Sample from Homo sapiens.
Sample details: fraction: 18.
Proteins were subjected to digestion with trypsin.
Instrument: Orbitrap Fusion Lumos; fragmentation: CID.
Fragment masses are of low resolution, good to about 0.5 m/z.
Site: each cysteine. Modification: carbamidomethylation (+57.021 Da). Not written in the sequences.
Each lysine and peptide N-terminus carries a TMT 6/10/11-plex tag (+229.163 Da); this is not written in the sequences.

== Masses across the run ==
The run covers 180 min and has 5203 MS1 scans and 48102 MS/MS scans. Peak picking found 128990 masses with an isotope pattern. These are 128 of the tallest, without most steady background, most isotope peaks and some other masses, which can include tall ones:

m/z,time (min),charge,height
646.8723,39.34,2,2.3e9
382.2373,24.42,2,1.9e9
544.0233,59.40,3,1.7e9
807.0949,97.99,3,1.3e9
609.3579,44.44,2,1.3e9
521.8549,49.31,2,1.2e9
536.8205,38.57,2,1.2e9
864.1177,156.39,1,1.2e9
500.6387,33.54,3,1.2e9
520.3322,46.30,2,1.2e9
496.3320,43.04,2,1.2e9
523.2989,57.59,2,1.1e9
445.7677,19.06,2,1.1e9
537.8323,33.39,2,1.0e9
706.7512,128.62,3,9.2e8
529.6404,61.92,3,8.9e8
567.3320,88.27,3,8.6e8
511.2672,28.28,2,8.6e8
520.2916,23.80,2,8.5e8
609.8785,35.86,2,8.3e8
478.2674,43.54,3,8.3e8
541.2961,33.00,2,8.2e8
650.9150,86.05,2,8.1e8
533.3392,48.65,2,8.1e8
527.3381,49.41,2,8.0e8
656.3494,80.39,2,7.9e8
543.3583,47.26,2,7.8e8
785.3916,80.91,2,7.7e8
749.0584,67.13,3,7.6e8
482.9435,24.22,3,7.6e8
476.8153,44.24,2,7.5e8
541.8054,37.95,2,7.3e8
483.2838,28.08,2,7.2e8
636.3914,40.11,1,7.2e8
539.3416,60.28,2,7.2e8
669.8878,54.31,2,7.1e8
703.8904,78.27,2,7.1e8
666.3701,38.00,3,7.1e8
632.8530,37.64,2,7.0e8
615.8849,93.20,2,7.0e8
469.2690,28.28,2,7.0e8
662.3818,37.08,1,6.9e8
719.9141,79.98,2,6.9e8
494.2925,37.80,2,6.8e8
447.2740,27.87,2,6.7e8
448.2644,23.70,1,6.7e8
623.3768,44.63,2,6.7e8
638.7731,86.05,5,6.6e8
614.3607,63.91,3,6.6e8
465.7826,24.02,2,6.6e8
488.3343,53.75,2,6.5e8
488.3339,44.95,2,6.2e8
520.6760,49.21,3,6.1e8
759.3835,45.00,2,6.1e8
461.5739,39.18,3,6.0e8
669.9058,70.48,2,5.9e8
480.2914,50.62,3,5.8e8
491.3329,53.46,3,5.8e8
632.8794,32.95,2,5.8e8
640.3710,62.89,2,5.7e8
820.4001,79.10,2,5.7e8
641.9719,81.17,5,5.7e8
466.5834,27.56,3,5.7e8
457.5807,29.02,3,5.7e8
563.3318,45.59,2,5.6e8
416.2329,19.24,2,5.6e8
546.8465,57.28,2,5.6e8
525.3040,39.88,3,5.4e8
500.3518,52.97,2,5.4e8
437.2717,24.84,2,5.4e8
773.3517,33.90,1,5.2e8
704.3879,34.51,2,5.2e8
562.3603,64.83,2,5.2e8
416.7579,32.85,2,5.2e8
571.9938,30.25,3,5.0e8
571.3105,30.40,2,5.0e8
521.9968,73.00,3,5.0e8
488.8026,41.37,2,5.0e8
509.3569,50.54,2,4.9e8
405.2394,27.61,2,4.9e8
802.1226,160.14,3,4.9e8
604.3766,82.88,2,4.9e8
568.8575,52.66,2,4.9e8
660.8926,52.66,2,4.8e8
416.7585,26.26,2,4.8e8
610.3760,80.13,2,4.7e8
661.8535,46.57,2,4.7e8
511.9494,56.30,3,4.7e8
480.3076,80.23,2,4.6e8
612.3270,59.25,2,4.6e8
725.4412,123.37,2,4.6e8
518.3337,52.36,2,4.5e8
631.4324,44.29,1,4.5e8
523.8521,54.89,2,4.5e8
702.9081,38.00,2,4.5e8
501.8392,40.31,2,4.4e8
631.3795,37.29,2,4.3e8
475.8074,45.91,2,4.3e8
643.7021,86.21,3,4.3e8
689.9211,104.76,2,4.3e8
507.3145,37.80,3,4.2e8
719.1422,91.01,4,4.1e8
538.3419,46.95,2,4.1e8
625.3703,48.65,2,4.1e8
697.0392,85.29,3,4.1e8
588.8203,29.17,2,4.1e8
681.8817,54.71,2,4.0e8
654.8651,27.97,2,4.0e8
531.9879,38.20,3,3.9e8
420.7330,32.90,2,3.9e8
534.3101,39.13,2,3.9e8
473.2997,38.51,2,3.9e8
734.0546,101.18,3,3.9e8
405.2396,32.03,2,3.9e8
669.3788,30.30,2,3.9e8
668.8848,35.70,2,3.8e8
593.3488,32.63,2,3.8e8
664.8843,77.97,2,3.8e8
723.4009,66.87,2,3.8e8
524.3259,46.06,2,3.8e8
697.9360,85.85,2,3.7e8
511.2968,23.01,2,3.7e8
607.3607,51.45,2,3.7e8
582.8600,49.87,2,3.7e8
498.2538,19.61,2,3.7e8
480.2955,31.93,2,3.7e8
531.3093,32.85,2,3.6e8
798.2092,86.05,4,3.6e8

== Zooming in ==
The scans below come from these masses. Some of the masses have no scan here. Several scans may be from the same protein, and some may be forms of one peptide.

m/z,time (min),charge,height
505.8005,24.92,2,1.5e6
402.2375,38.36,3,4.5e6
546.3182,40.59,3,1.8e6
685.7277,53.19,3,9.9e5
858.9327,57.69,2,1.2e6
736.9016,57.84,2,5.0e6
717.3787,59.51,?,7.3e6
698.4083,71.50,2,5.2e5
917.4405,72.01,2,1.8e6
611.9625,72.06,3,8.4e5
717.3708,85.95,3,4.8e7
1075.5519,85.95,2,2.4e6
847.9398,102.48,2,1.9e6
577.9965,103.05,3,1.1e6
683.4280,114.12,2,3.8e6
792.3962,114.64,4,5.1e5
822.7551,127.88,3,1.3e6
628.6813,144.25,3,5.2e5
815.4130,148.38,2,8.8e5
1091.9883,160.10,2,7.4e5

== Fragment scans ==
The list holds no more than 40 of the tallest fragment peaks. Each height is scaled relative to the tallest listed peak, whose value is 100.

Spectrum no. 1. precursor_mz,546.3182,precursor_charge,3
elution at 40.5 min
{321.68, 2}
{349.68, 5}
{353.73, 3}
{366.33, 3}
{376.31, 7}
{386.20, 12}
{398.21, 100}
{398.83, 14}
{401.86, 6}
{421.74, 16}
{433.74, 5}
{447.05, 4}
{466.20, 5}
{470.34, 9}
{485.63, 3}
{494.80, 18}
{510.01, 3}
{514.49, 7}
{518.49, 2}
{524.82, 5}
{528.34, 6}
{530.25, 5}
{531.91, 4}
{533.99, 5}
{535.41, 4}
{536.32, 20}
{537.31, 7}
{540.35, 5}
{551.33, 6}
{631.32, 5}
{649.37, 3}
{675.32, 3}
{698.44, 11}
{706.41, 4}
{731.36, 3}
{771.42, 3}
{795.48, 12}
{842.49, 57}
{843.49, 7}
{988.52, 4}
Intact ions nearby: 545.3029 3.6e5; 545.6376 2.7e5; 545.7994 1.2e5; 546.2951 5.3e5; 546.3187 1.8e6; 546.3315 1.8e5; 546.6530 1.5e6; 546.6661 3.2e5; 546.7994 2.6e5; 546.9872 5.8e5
Matched peaks:
m/z 376.31: y1 +K
m/z 698.44: y4 +PPQ
m/z 795.48: y5 +P
m/z 398.21: y5^2
m/z 433.74: y6^2 +A
m/z 533.99: y8^2 +AE
m/z 514.49: b3 +NVA
m/z 771.42: b6 +GAE
m/z 386.20: b6^2
m/z 842.49: b7 +A
m/z 421.74: b7^2
m/z 470.34: b8^2 +P
m/z 631.32: b11^2 +PPQ
m/z 843.49: b7 M+1
Assignment: NVAGAEAPPPQK (prob. 0.99)
From: tRNA (guanine-N(7)-)-methyltransferase (METTL1, Q9UBP6)

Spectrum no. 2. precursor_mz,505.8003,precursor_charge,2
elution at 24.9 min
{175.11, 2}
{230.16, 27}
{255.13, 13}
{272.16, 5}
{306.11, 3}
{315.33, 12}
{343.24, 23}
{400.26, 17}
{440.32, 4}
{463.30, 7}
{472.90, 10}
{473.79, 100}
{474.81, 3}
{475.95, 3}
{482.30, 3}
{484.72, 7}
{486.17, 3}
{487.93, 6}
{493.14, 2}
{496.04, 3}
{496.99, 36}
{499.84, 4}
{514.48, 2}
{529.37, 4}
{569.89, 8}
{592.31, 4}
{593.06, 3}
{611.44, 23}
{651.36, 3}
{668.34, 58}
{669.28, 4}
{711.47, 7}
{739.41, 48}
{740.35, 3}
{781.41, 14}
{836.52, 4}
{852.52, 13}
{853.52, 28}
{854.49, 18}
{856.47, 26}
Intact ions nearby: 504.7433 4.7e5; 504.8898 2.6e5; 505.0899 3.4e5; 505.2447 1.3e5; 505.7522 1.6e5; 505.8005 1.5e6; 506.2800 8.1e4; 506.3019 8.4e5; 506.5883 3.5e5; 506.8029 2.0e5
Matched peaks:
m/z 175.11: y1 +R
m/z 272.16: y2 +P
m/z 306.11: y5^2 +PNQ
m/z 668.34: y6 +G
m/z 343.24: b1 +I
m/z 739.41: b5
m/z 836.52: b6 +P
m/z 255.13: y2-17
m/z 651.36: y6-17
m/z 315.33: a1
m/z 711.47: a5
m/z 400.26: y3 or b2
m/z 611.44: b4 or y5
m/z 496.99: parent-18^2
m/z 669.28: y6 M+1
m/z 740.35: b5 M+1
Assignment: IGPNQPR (prob. 0.99)
From: Serine--tRNA ligase, mitochondrial (SARS2, Q9NP81)

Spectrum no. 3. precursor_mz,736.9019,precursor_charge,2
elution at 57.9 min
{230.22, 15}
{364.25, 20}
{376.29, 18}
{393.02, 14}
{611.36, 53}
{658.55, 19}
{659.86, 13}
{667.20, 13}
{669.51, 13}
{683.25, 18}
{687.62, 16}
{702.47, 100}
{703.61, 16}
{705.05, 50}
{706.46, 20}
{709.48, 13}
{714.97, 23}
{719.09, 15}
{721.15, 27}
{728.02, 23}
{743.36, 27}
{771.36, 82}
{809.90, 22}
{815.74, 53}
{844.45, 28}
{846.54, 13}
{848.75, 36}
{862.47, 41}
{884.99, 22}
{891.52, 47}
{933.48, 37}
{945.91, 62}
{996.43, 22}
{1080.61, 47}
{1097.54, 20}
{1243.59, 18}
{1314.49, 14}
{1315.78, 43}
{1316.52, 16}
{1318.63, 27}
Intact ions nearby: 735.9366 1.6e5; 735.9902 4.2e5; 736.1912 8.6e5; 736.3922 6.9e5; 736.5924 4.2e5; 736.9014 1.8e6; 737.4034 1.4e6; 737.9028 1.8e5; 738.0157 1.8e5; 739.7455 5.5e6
Matched peaks:
m/z 376.29: y1 +K
m/z 702.47: y4 +PQT
m/z 862.47: y5 +C
m/z 933.48: y6 +A
m/z 1080.61: y7 +F
m/z 611.36: b3 +YFA
m/z 771.36: b4 +C
m/z 996.43: b6 +PQ
m/z 1097.54: b7 +T
m/z 844.45: y5-18
m/z 743.36: a4
m/z 728.02: parent-18^2
m/z 703.61: y4 M+1
Assignment: YFACPQTK (prob. 0.99)
From: Terminal uridylyltransferase 4 (TUT4, Q5TAX3)

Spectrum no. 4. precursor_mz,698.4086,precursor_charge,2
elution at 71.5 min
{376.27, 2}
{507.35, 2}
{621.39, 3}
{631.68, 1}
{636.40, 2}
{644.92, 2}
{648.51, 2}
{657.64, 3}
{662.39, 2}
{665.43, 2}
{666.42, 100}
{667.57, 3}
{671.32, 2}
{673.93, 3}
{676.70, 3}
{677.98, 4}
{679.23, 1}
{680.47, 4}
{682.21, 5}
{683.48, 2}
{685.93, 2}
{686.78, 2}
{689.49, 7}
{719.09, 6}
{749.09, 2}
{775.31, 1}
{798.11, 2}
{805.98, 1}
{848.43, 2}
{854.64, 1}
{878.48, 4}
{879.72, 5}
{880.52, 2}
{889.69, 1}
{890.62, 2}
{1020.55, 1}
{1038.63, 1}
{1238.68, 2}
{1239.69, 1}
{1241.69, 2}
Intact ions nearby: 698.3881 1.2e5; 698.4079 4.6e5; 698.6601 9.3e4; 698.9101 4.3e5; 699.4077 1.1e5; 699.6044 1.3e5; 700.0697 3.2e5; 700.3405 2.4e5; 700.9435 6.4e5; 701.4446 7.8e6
Matched peaks:
m/z 507.35: y2 +MK
m/z 689.49: parent-18^2
Assignment: TQGLM[Oxidation]IMK (prob. 0.60); TQGLMIM[Oxidation]K (prob. 0.05)
Too few site-determining ions to place the modification firmly.
From: Receptor-interacting serine/threonine-protein kinase 1 (RIPK1, Q13546), if the peptide is right

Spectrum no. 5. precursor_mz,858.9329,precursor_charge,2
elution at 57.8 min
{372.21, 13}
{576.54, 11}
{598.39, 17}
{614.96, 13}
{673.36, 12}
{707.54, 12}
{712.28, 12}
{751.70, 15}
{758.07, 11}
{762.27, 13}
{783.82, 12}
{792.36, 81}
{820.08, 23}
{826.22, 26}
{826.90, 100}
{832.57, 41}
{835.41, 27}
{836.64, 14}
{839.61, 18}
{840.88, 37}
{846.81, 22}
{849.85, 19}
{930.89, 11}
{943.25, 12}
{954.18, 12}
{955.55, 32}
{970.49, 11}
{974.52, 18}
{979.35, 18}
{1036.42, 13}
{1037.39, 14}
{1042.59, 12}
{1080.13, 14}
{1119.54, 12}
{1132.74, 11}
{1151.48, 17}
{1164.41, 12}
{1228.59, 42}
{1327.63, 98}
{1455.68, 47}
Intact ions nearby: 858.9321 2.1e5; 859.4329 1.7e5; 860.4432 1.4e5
Matched peaks:
m/z 762.27: y7
m/z 1119.54: y10 +NQD
m/z 598.39: b4
m/z 712.28: b5 +N
m/z 955.55: b7 +QD
m/z 1042.59: b8 +S
m/z 1228.59: b10 +GE
m/z 1327.63: b11 +V
m/z 1455.68: b12 +Q
m/z 849.85: parent-18^2
Assignment: ALLANQDSGEVQQD (prob. 0.99)
From: Serine--tRNA ligase, mitochondrial (SARS2, Q9NP81)

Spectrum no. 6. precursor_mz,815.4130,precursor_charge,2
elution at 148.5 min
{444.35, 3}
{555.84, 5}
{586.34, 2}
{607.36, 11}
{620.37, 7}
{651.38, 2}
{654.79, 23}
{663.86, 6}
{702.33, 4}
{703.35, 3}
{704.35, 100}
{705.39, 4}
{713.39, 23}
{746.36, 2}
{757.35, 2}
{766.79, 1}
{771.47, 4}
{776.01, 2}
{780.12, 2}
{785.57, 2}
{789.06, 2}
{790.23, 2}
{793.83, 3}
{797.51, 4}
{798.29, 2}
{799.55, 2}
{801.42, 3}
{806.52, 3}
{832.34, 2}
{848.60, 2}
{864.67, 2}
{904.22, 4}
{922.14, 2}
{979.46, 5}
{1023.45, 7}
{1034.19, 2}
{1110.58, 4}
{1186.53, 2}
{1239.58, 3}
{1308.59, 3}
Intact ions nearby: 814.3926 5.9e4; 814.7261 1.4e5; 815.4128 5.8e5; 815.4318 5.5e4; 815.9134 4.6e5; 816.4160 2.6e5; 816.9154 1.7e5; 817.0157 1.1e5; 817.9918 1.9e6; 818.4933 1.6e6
Matched peaks:
m/z 651.38: y5
m/z 1023.45: y8 +PQF
m/z 444.35: b2 +TL
m/z 607.36: b3 +Y
m/z 704.35: b4 +P
m/z 832.34: b5 +Q
m/z 979.46: b6 +F
m/z 1110.58: b7 +M
m/z 1239.58: b8 +E
m/z 1308.59: b9-18
m/z 806.52: parent-18^2
m/z 705.39: b4 M+1
Assignment: TLYPQFMESVW (prob. 0.99)
From: Isoleucine--tRNA ligase, cytoplasmic (IARS1, P41252)

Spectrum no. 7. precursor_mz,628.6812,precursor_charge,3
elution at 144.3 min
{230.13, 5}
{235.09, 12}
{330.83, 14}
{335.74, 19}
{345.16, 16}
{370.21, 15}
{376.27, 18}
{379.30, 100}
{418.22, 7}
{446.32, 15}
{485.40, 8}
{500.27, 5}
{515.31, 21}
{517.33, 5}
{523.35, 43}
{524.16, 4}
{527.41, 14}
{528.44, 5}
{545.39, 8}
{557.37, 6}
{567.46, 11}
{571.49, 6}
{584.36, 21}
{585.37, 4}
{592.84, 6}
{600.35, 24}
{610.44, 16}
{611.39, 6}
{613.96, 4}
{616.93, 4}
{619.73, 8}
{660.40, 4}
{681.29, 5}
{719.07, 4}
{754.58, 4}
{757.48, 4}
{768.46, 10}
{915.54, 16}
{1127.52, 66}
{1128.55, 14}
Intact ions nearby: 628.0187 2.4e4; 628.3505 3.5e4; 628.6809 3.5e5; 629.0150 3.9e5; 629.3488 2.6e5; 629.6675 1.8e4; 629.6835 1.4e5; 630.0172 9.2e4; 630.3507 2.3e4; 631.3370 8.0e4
Matched peaks:
m/z 376.27: y1 +K
m/z 523.35: y2 +F
m/z 660.40: y3 +H
m/z 330.83: y3^2
m/z 757.48: y4 +P
m/z 379.30: y4^2
m/z 485.40: y6^2 +PD
m/z 768.46: b4
m/z 915.54: b5 +F
m/z 1127.52: b7 +PD
m/z 681.29: b9^2 +PH
m/z 524.16: y2 M+1
m/z 1128.55: b7 M+1
Assignment: MFFLFPDPHFK (prob. 0.99)
From: tRNA (guanine-N(7)-)-methyltransferase (METTL1, Q9UBP6)

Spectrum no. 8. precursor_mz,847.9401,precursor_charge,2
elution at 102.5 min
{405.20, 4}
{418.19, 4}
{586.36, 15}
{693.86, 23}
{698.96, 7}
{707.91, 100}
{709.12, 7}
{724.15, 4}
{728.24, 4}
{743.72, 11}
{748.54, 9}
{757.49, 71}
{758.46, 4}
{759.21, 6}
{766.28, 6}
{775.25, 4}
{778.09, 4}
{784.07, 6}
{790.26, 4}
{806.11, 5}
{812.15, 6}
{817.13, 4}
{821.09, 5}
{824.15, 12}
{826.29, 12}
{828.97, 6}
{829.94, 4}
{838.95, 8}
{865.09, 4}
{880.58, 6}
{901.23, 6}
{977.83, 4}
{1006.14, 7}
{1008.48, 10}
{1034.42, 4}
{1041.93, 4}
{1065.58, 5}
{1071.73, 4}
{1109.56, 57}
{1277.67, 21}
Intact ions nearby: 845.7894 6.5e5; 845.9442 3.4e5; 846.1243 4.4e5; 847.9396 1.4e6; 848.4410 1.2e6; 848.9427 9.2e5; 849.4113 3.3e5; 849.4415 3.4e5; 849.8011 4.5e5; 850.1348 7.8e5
Matched peaks:
m/z 418.19: y3 +HVY
m/z 586.36: y5 +PA
m/z 766.28: b4
m/z 880.58: b5 +N
m/z 1008.48: b6 +Q
m/z 1109.56: b7 +T
m/z 1277.67: b9 +PA
m/z 707.91: b10^2 +H
m/z 757.49: b11^2 +V
m/z 748.54: b4-18
m/z 838.95: parent-18^2
Assignment: FLFENQTPAHVY (prob. 0.99)
From: U2 snRNP-associated SURP motif-containing protein (U2SURP, O15042)

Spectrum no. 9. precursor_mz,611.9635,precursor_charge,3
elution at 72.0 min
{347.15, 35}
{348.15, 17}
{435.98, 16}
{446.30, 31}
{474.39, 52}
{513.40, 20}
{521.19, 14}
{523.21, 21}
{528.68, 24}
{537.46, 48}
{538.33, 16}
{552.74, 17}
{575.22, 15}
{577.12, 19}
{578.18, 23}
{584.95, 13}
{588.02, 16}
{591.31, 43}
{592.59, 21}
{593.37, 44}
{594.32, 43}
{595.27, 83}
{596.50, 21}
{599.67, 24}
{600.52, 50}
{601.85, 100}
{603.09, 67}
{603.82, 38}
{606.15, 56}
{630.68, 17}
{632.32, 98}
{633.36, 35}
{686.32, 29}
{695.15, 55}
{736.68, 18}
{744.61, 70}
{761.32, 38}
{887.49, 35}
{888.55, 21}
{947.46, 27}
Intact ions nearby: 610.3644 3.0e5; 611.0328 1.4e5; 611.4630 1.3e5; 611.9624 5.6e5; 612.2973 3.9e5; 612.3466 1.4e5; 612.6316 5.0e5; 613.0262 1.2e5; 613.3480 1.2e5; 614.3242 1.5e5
Matched peaks:
m/z 347.15: y3 +N[Deamidated]GR
m/z 446.30: y4 +V
m/z 575.22: y5 +E
m/z 632.32: y6 +G
m/z 761.32: y7 +E
m/z 947.46: y8 +W
m/z 474.39: y8^2
m/z 887.49: b6
m/z 537.46: b7^2 +W
m/z 601.85: b8^2 +E
m/z 630.68: b9^2 +G
m/z 695.15: b10^2 +E
m/z 744.61: b11^2 +V
m/z 606.15: parent-18^3
m/z 633.36: y6 M+1
m/z 888.55: b6 M+1
Assignment: MNINGQWEGEVN[Deamidated]GR (prob. 0.90)
From: Crk-like protein (CRKL, P46109)

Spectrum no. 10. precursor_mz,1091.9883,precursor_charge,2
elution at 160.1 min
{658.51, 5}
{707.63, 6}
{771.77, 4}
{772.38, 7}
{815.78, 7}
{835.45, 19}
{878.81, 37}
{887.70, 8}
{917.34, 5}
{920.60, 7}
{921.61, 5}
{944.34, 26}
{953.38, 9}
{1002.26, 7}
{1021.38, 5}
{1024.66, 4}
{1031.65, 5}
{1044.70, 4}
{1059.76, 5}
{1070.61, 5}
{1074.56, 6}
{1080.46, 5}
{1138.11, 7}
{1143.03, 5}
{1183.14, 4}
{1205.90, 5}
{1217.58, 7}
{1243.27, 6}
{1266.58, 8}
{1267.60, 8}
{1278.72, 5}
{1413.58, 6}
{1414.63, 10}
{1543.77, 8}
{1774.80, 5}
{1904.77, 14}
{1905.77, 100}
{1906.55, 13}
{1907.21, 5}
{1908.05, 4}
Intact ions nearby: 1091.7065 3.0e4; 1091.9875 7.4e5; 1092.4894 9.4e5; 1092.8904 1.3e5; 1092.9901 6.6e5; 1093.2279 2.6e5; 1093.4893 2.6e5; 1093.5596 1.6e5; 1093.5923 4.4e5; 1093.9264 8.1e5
Matched peaks:
m/z 917.34: y8
m/z 658.51: b4
m/z 920.60: b6 +FD
m/z 1080.46: b7 +C
m/z 1266.58: b8 +W
m/z 1413.58: b9 +F
m/z 1904.77: b14
m/z 921.61: b6 M+1
m/z 1267.60: b8 M+1
Assignment: ISEVFDCWFESGSMPY (prob. 0.90)
From: Isoleucine--tRNA ligase, cytoplasmic (IARS1, P41252)

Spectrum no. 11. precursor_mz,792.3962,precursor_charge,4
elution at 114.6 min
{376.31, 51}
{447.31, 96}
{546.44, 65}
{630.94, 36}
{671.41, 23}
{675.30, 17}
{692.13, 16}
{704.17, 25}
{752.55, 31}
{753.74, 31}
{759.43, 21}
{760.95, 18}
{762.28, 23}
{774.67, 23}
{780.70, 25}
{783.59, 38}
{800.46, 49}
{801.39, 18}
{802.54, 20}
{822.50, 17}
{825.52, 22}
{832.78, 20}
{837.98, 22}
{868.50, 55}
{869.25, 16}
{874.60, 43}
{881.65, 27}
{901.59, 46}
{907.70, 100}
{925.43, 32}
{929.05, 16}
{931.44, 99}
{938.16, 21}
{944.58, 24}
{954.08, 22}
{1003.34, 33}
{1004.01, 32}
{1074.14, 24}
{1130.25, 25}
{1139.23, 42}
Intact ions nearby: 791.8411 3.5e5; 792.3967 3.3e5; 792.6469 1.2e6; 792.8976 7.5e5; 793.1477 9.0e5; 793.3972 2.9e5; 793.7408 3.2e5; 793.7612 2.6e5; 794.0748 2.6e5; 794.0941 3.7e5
Matched peaks:
m/z 376.31: y1 +K
m/z 447.31: y2 +A
m/z 546.44: y3 +V
m/z 675.30: y4 +E
m/z 832.78: y14^2
m/z 954.08: y16^2 +DQ
m/z 671.41: b4
m/z 800.46: b5 +E
m/z 780.70: b12^2
m/z 837.98: b13^2 +N
m/z 881.65: b14^2 +S
m/z 1003.34: b16^2 +ML
m/z 1139.23: b19^2 +SAI
m/z 938.16: b15-18^2
m/z 1130.25: b19-18^2
m/z 801.39: b5 M+1
Assignment: QLAEEPM[Oxidation]DTDQGNSMLSAIQSEVAK (prob. 0.90)
From: Isoform 2 of Ubiquitin carboxyl-terminal hydrolase isozyme L5 (UCHL5, Q9Y5K5-2)

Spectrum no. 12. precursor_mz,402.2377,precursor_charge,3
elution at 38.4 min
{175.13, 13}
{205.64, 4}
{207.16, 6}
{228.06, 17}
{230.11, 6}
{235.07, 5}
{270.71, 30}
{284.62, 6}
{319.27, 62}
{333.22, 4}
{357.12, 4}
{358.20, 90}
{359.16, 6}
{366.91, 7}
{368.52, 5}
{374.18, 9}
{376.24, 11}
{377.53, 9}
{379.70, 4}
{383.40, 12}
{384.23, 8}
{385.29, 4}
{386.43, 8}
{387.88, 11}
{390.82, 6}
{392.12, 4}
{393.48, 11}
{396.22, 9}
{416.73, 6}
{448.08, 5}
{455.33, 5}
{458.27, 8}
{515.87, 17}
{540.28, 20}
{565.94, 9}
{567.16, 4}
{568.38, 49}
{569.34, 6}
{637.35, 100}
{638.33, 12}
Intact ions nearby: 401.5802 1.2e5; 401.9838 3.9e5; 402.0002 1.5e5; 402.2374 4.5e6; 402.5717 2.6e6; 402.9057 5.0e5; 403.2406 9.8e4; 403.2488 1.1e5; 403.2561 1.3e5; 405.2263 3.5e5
Matched peaks:
m/z 175.13: y1 +R
m/z 540.28: y4 +HID
m/z 270.71: y4^2
m/z 637.35: y5 +P
m/z 319.27: y5^2
m/z 358.20: b1 +Q
m/z 455.33: b2 +P
m/z 568.38: b3 +L
m/z 333.22: b4^2 +P
m/z 458.27: b6^2 +HI
m/z 515.87: b7^2 +D
m/z 396.22: parent-18^3
m/z 359.16: b1 M+1
m/z 569.34: b3 M+1
m/z 638.33: y5 M+1
Assignment: QPLPHIDR (prob. 0.99)
From: CBP80/20-dependent translation initiation factor (CTIF, O43310)

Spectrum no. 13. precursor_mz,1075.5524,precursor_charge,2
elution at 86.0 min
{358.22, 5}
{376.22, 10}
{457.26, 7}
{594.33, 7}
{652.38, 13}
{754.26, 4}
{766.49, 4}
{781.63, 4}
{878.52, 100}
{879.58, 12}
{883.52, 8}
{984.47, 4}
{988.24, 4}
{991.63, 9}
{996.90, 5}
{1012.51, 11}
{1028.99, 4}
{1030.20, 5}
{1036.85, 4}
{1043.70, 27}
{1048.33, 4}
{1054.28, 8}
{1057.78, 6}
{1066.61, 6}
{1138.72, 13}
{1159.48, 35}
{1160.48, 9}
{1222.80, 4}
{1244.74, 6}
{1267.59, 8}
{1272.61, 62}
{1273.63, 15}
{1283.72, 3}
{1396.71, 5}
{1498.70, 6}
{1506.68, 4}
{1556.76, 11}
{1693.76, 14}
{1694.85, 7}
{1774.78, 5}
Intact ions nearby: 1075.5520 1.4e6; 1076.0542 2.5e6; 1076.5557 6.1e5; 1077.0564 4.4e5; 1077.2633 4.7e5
Matched peaks:
m/z 376.22: y1 +K
m/z 652.38: y3 +FE
m/z 878.52: y5 +PE
m/z 991.63: y6 +I
m/z 1138.72: y7 +F
m/z 1267.59: y8 +E
m/z 1396.71: y9 +E
m/z 1556.76: y10 +C
m/z 1693.76: y11 +H
m/z 457.26: b2 +QV
m/z 594.33: b3 +H
m/z 754.26: b4 +C
m/z 883.52: b5 +E
m/z 1012.51: b6 +E
m/z 1159.48: b7 +F
m/z 1272.61: b8 +I
m/z 1498.70: b10 +PE
m/z 1774.78: b12 +FE
m/z 984.47: a6
m/z 1066.61: parent-18^2
m/z 879.58: y5 M+1
m/z 1160.48: b7 M+1
m/z 1273.63: b8 M+1
m/z 1694.85: y11 M+1
Assignment: QVHCEEFIPEFEK (prob. 0.99)
From: Tubulin--tyrosine ligase-like protein 12 (TTLL12, Q14166)

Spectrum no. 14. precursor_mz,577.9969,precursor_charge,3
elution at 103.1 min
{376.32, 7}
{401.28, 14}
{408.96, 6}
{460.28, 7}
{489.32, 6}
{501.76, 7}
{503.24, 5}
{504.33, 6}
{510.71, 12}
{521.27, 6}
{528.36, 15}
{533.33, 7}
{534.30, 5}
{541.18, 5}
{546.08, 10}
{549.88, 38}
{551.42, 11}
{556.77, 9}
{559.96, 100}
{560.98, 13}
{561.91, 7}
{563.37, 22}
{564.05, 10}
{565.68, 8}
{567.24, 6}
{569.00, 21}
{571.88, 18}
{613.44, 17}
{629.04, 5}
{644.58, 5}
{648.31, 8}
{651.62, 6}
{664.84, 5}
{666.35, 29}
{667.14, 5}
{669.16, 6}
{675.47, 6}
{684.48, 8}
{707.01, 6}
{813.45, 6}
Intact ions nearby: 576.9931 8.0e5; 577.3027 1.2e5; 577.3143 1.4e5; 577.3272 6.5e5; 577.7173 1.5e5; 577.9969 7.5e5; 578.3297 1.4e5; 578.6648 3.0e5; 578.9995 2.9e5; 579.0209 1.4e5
Matched peaks:
m/z 401.28: y3 +LLR
m/z 613.44: y5 +PD
m/z 813.45: y7 +TV
m/z 521.27: y9^2 +PM
m/z 571.88: y10^2 +T
m/z 460.28: b6^2
m/z 510.71: b7^2 +T
m/z 559.96: b8^2 +V
m/z 666.35: b10^2 +PD
m/z 551.42: b8-18^2
Assignment: RGFTPMTVPDLLR (prob. 0.99)
From: Serine--tRNA ligase, mitochondrial (SARS2, Q9NP81)

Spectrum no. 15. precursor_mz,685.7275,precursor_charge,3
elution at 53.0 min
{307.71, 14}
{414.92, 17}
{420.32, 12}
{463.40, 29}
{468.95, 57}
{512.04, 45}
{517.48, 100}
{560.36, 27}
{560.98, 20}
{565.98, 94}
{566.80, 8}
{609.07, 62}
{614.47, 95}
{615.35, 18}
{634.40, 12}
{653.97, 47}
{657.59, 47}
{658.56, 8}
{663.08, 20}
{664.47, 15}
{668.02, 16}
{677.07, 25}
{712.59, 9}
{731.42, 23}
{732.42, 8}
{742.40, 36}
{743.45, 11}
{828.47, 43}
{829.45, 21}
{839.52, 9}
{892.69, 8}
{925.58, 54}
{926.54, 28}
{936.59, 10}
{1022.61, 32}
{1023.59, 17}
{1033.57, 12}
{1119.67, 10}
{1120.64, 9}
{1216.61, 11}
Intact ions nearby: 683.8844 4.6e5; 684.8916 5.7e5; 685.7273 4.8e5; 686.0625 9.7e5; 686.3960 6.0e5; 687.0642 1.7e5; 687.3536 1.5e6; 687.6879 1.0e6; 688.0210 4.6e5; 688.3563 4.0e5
Matched peaks:
m/z 634.40: y6
m/z 731.42: y7 +P
m/z 828.47: y8 +P
m/z 414.92: y8^2
m/z 925.58: y9 +P
m/z 463.40: y9^2
m/z 1022.61: y10 +P
m/z 512.04: y10^2
m/z 1119.67: y11 +P
m/z 560.36: y11^2
m/z 1216.61: y12 +P
m/z 609.07: y12^2
m/z 657.59: y13^2 +P
m/z 307.71: b3^2 +RID
m/z 742.40: b4 +Q
m/z 839.52: b5 +P
m/z 420.32: b5^2
m/z 936.59: b6 +P
m/z 468.95: b6^2
m/z 1033.57: b7 +P
m/z 517.48: b7^2
m/z 565.98: b8^2 +P
m/z 663.08: b10^2 +PP
m/z 892.69: b15^2
m/z 653.97: b10-18^2
m/z 614.47: b9^2 or b3
m/z 732.42: y7 M+1
m/z 743.45: b4 M+1
m/z 829.45: y8 M+1
m/z 926.54: y9 M+1
m/z 1023.59: y10 M+1
m/z 1120.64: y11 M+1
Assignment: RIDQPPPPPPPPPPAPR (prob. 0.99)
From: Disabled homolog 2-interacting protein (DAB2IP, Q5VWQ8)

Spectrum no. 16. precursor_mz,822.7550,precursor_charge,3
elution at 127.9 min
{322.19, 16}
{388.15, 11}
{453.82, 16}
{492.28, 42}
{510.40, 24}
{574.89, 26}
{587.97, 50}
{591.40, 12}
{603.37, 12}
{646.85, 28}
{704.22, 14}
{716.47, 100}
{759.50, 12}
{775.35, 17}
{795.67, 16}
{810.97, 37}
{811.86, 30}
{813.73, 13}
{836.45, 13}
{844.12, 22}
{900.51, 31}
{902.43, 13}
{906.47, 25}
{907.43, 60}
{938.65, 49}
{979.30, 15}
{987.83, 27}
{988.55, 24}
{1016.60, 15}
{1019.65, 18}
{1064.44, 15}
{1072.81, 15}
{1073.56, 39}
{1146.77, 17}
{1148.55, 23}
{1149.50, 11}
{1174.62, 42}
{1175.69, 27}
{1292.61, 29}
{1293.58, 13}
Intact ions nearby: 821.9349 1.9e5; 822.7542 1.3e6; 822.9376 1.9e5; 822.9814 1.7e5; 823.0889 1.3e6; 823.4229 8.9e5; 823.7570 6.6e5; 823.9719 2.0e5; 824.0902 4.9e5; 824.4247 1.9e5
Matched peaks:
m/z 322.19: y2 +FR
m/z 492.28: y4 +GL
m/z 591.40: y5 +V
m/z 836.45: y7 +NM
m/z 1174.62: y10 +PQL
m/z 587.97: y10^2
m/z 704.22: b4
m/z 775.35: b5 +A
m/z 388.15: b5^2
m/z 906.47: b6 +M
m/z 453.82: b6^2
m/z 1019.65: b7 +L
m/z 510.40: b7^2
m/z 1148.55: b8 +E
m/z 574.89: b8^2
m/z 603.37: b9^2 +G
m/z 1292.61: b10 +S
m/z 646.85: b10^2
m/z 759.50: b12^2 +PQ
m/z 938.65: b15^2 +LNM
m/z 1016.60: b17^2 +VG
m/z 1146.77: b19^2 +LF
m/z 1149.50: b8 M+1
m/z 1175.69: y10 M+1
m/z 1293.58: b10 M+1
Assignment: M[Oxidation]QAQAMLEGSPQLNMVGLFR (prob. 0.98)
From: Mitochondrial adenyl nucleotide antiporter SLC25A24 (SLC25A24, Q6NUK1)

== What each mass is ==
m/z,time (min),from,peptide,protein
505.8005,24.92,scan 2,IGPNQPR,SARS2
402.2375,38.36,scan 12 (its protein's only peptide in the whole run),QPLPHIDR,CTIF (rests on one peptide)
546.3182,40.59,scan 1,NVAGAEAPPPQK,METTL1
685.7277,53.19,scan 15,RIDQPPPPPPPPPPAPR,DAB2IP
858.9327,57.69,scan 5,ALLANQDSGEVQQD,SARS2
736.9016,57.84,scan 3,YFACPQTK,TUT4
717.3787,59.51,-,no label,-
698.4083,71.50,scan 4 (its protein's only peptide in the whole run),TQGLM[Oxidation]IMK (uncertain),"RIPK1, if the peptide is right (rests on one peptide)"
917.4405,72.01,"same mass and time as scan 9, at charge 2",MNINGQWEGEVN[Deamidated]GR,CRKL
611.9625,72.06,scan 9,MNINGQWEGEVN[Deamidated]GR,CRKL
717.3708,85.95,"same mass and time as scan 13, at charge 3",QVHCEEFIPEFEK,TTLL12
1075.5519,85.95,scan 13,QVHCEEFIPEFEK,TTLL12
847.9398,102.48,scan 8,FLFENQTPAHVY,U2SURP
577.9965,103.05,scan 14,RGFTPMTVPDLLR,SARS2
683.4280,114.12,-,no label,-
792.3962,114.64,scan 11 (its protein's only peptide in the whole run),QLAEEPM[Oxidation]DTDQGNSMLSAIQSEVAK,UCHL5 (rests on one peptide)
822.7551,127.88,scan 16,M[Oxidation]QAQAMLEGSPQLNMVGLFR,SLC25A24
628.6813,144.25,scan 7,MFFLFPDPHFK,METTL1
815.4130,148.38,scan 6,TLYPQFMESVW,IARS1
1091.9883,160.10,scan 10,ISEVFDCWFESGSMPY,IARS1

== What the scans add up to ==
- Scans 1 and 7: 2 peptides of tRNA (guanine-N(7)-)-methyltransferase (METTL1, Q9UBP6). These scans cover residues 7-18 and 157-167 of its 276 residues.
- Scans 2, 5 and 14: 3 peptides of Serine--tRNA ligase, mitochondrial (SARS2, Q9NP81). These scans cover residues 119-132, 253-265 and 501-507 of its 518 residues.
- Scans 6 and 10: 2 peptides of Isoleucine--tRNA ligase, cytoplasmic (IARS1, P41252). These scans cover residues 150-160 and 520-535 of its 1262 residues.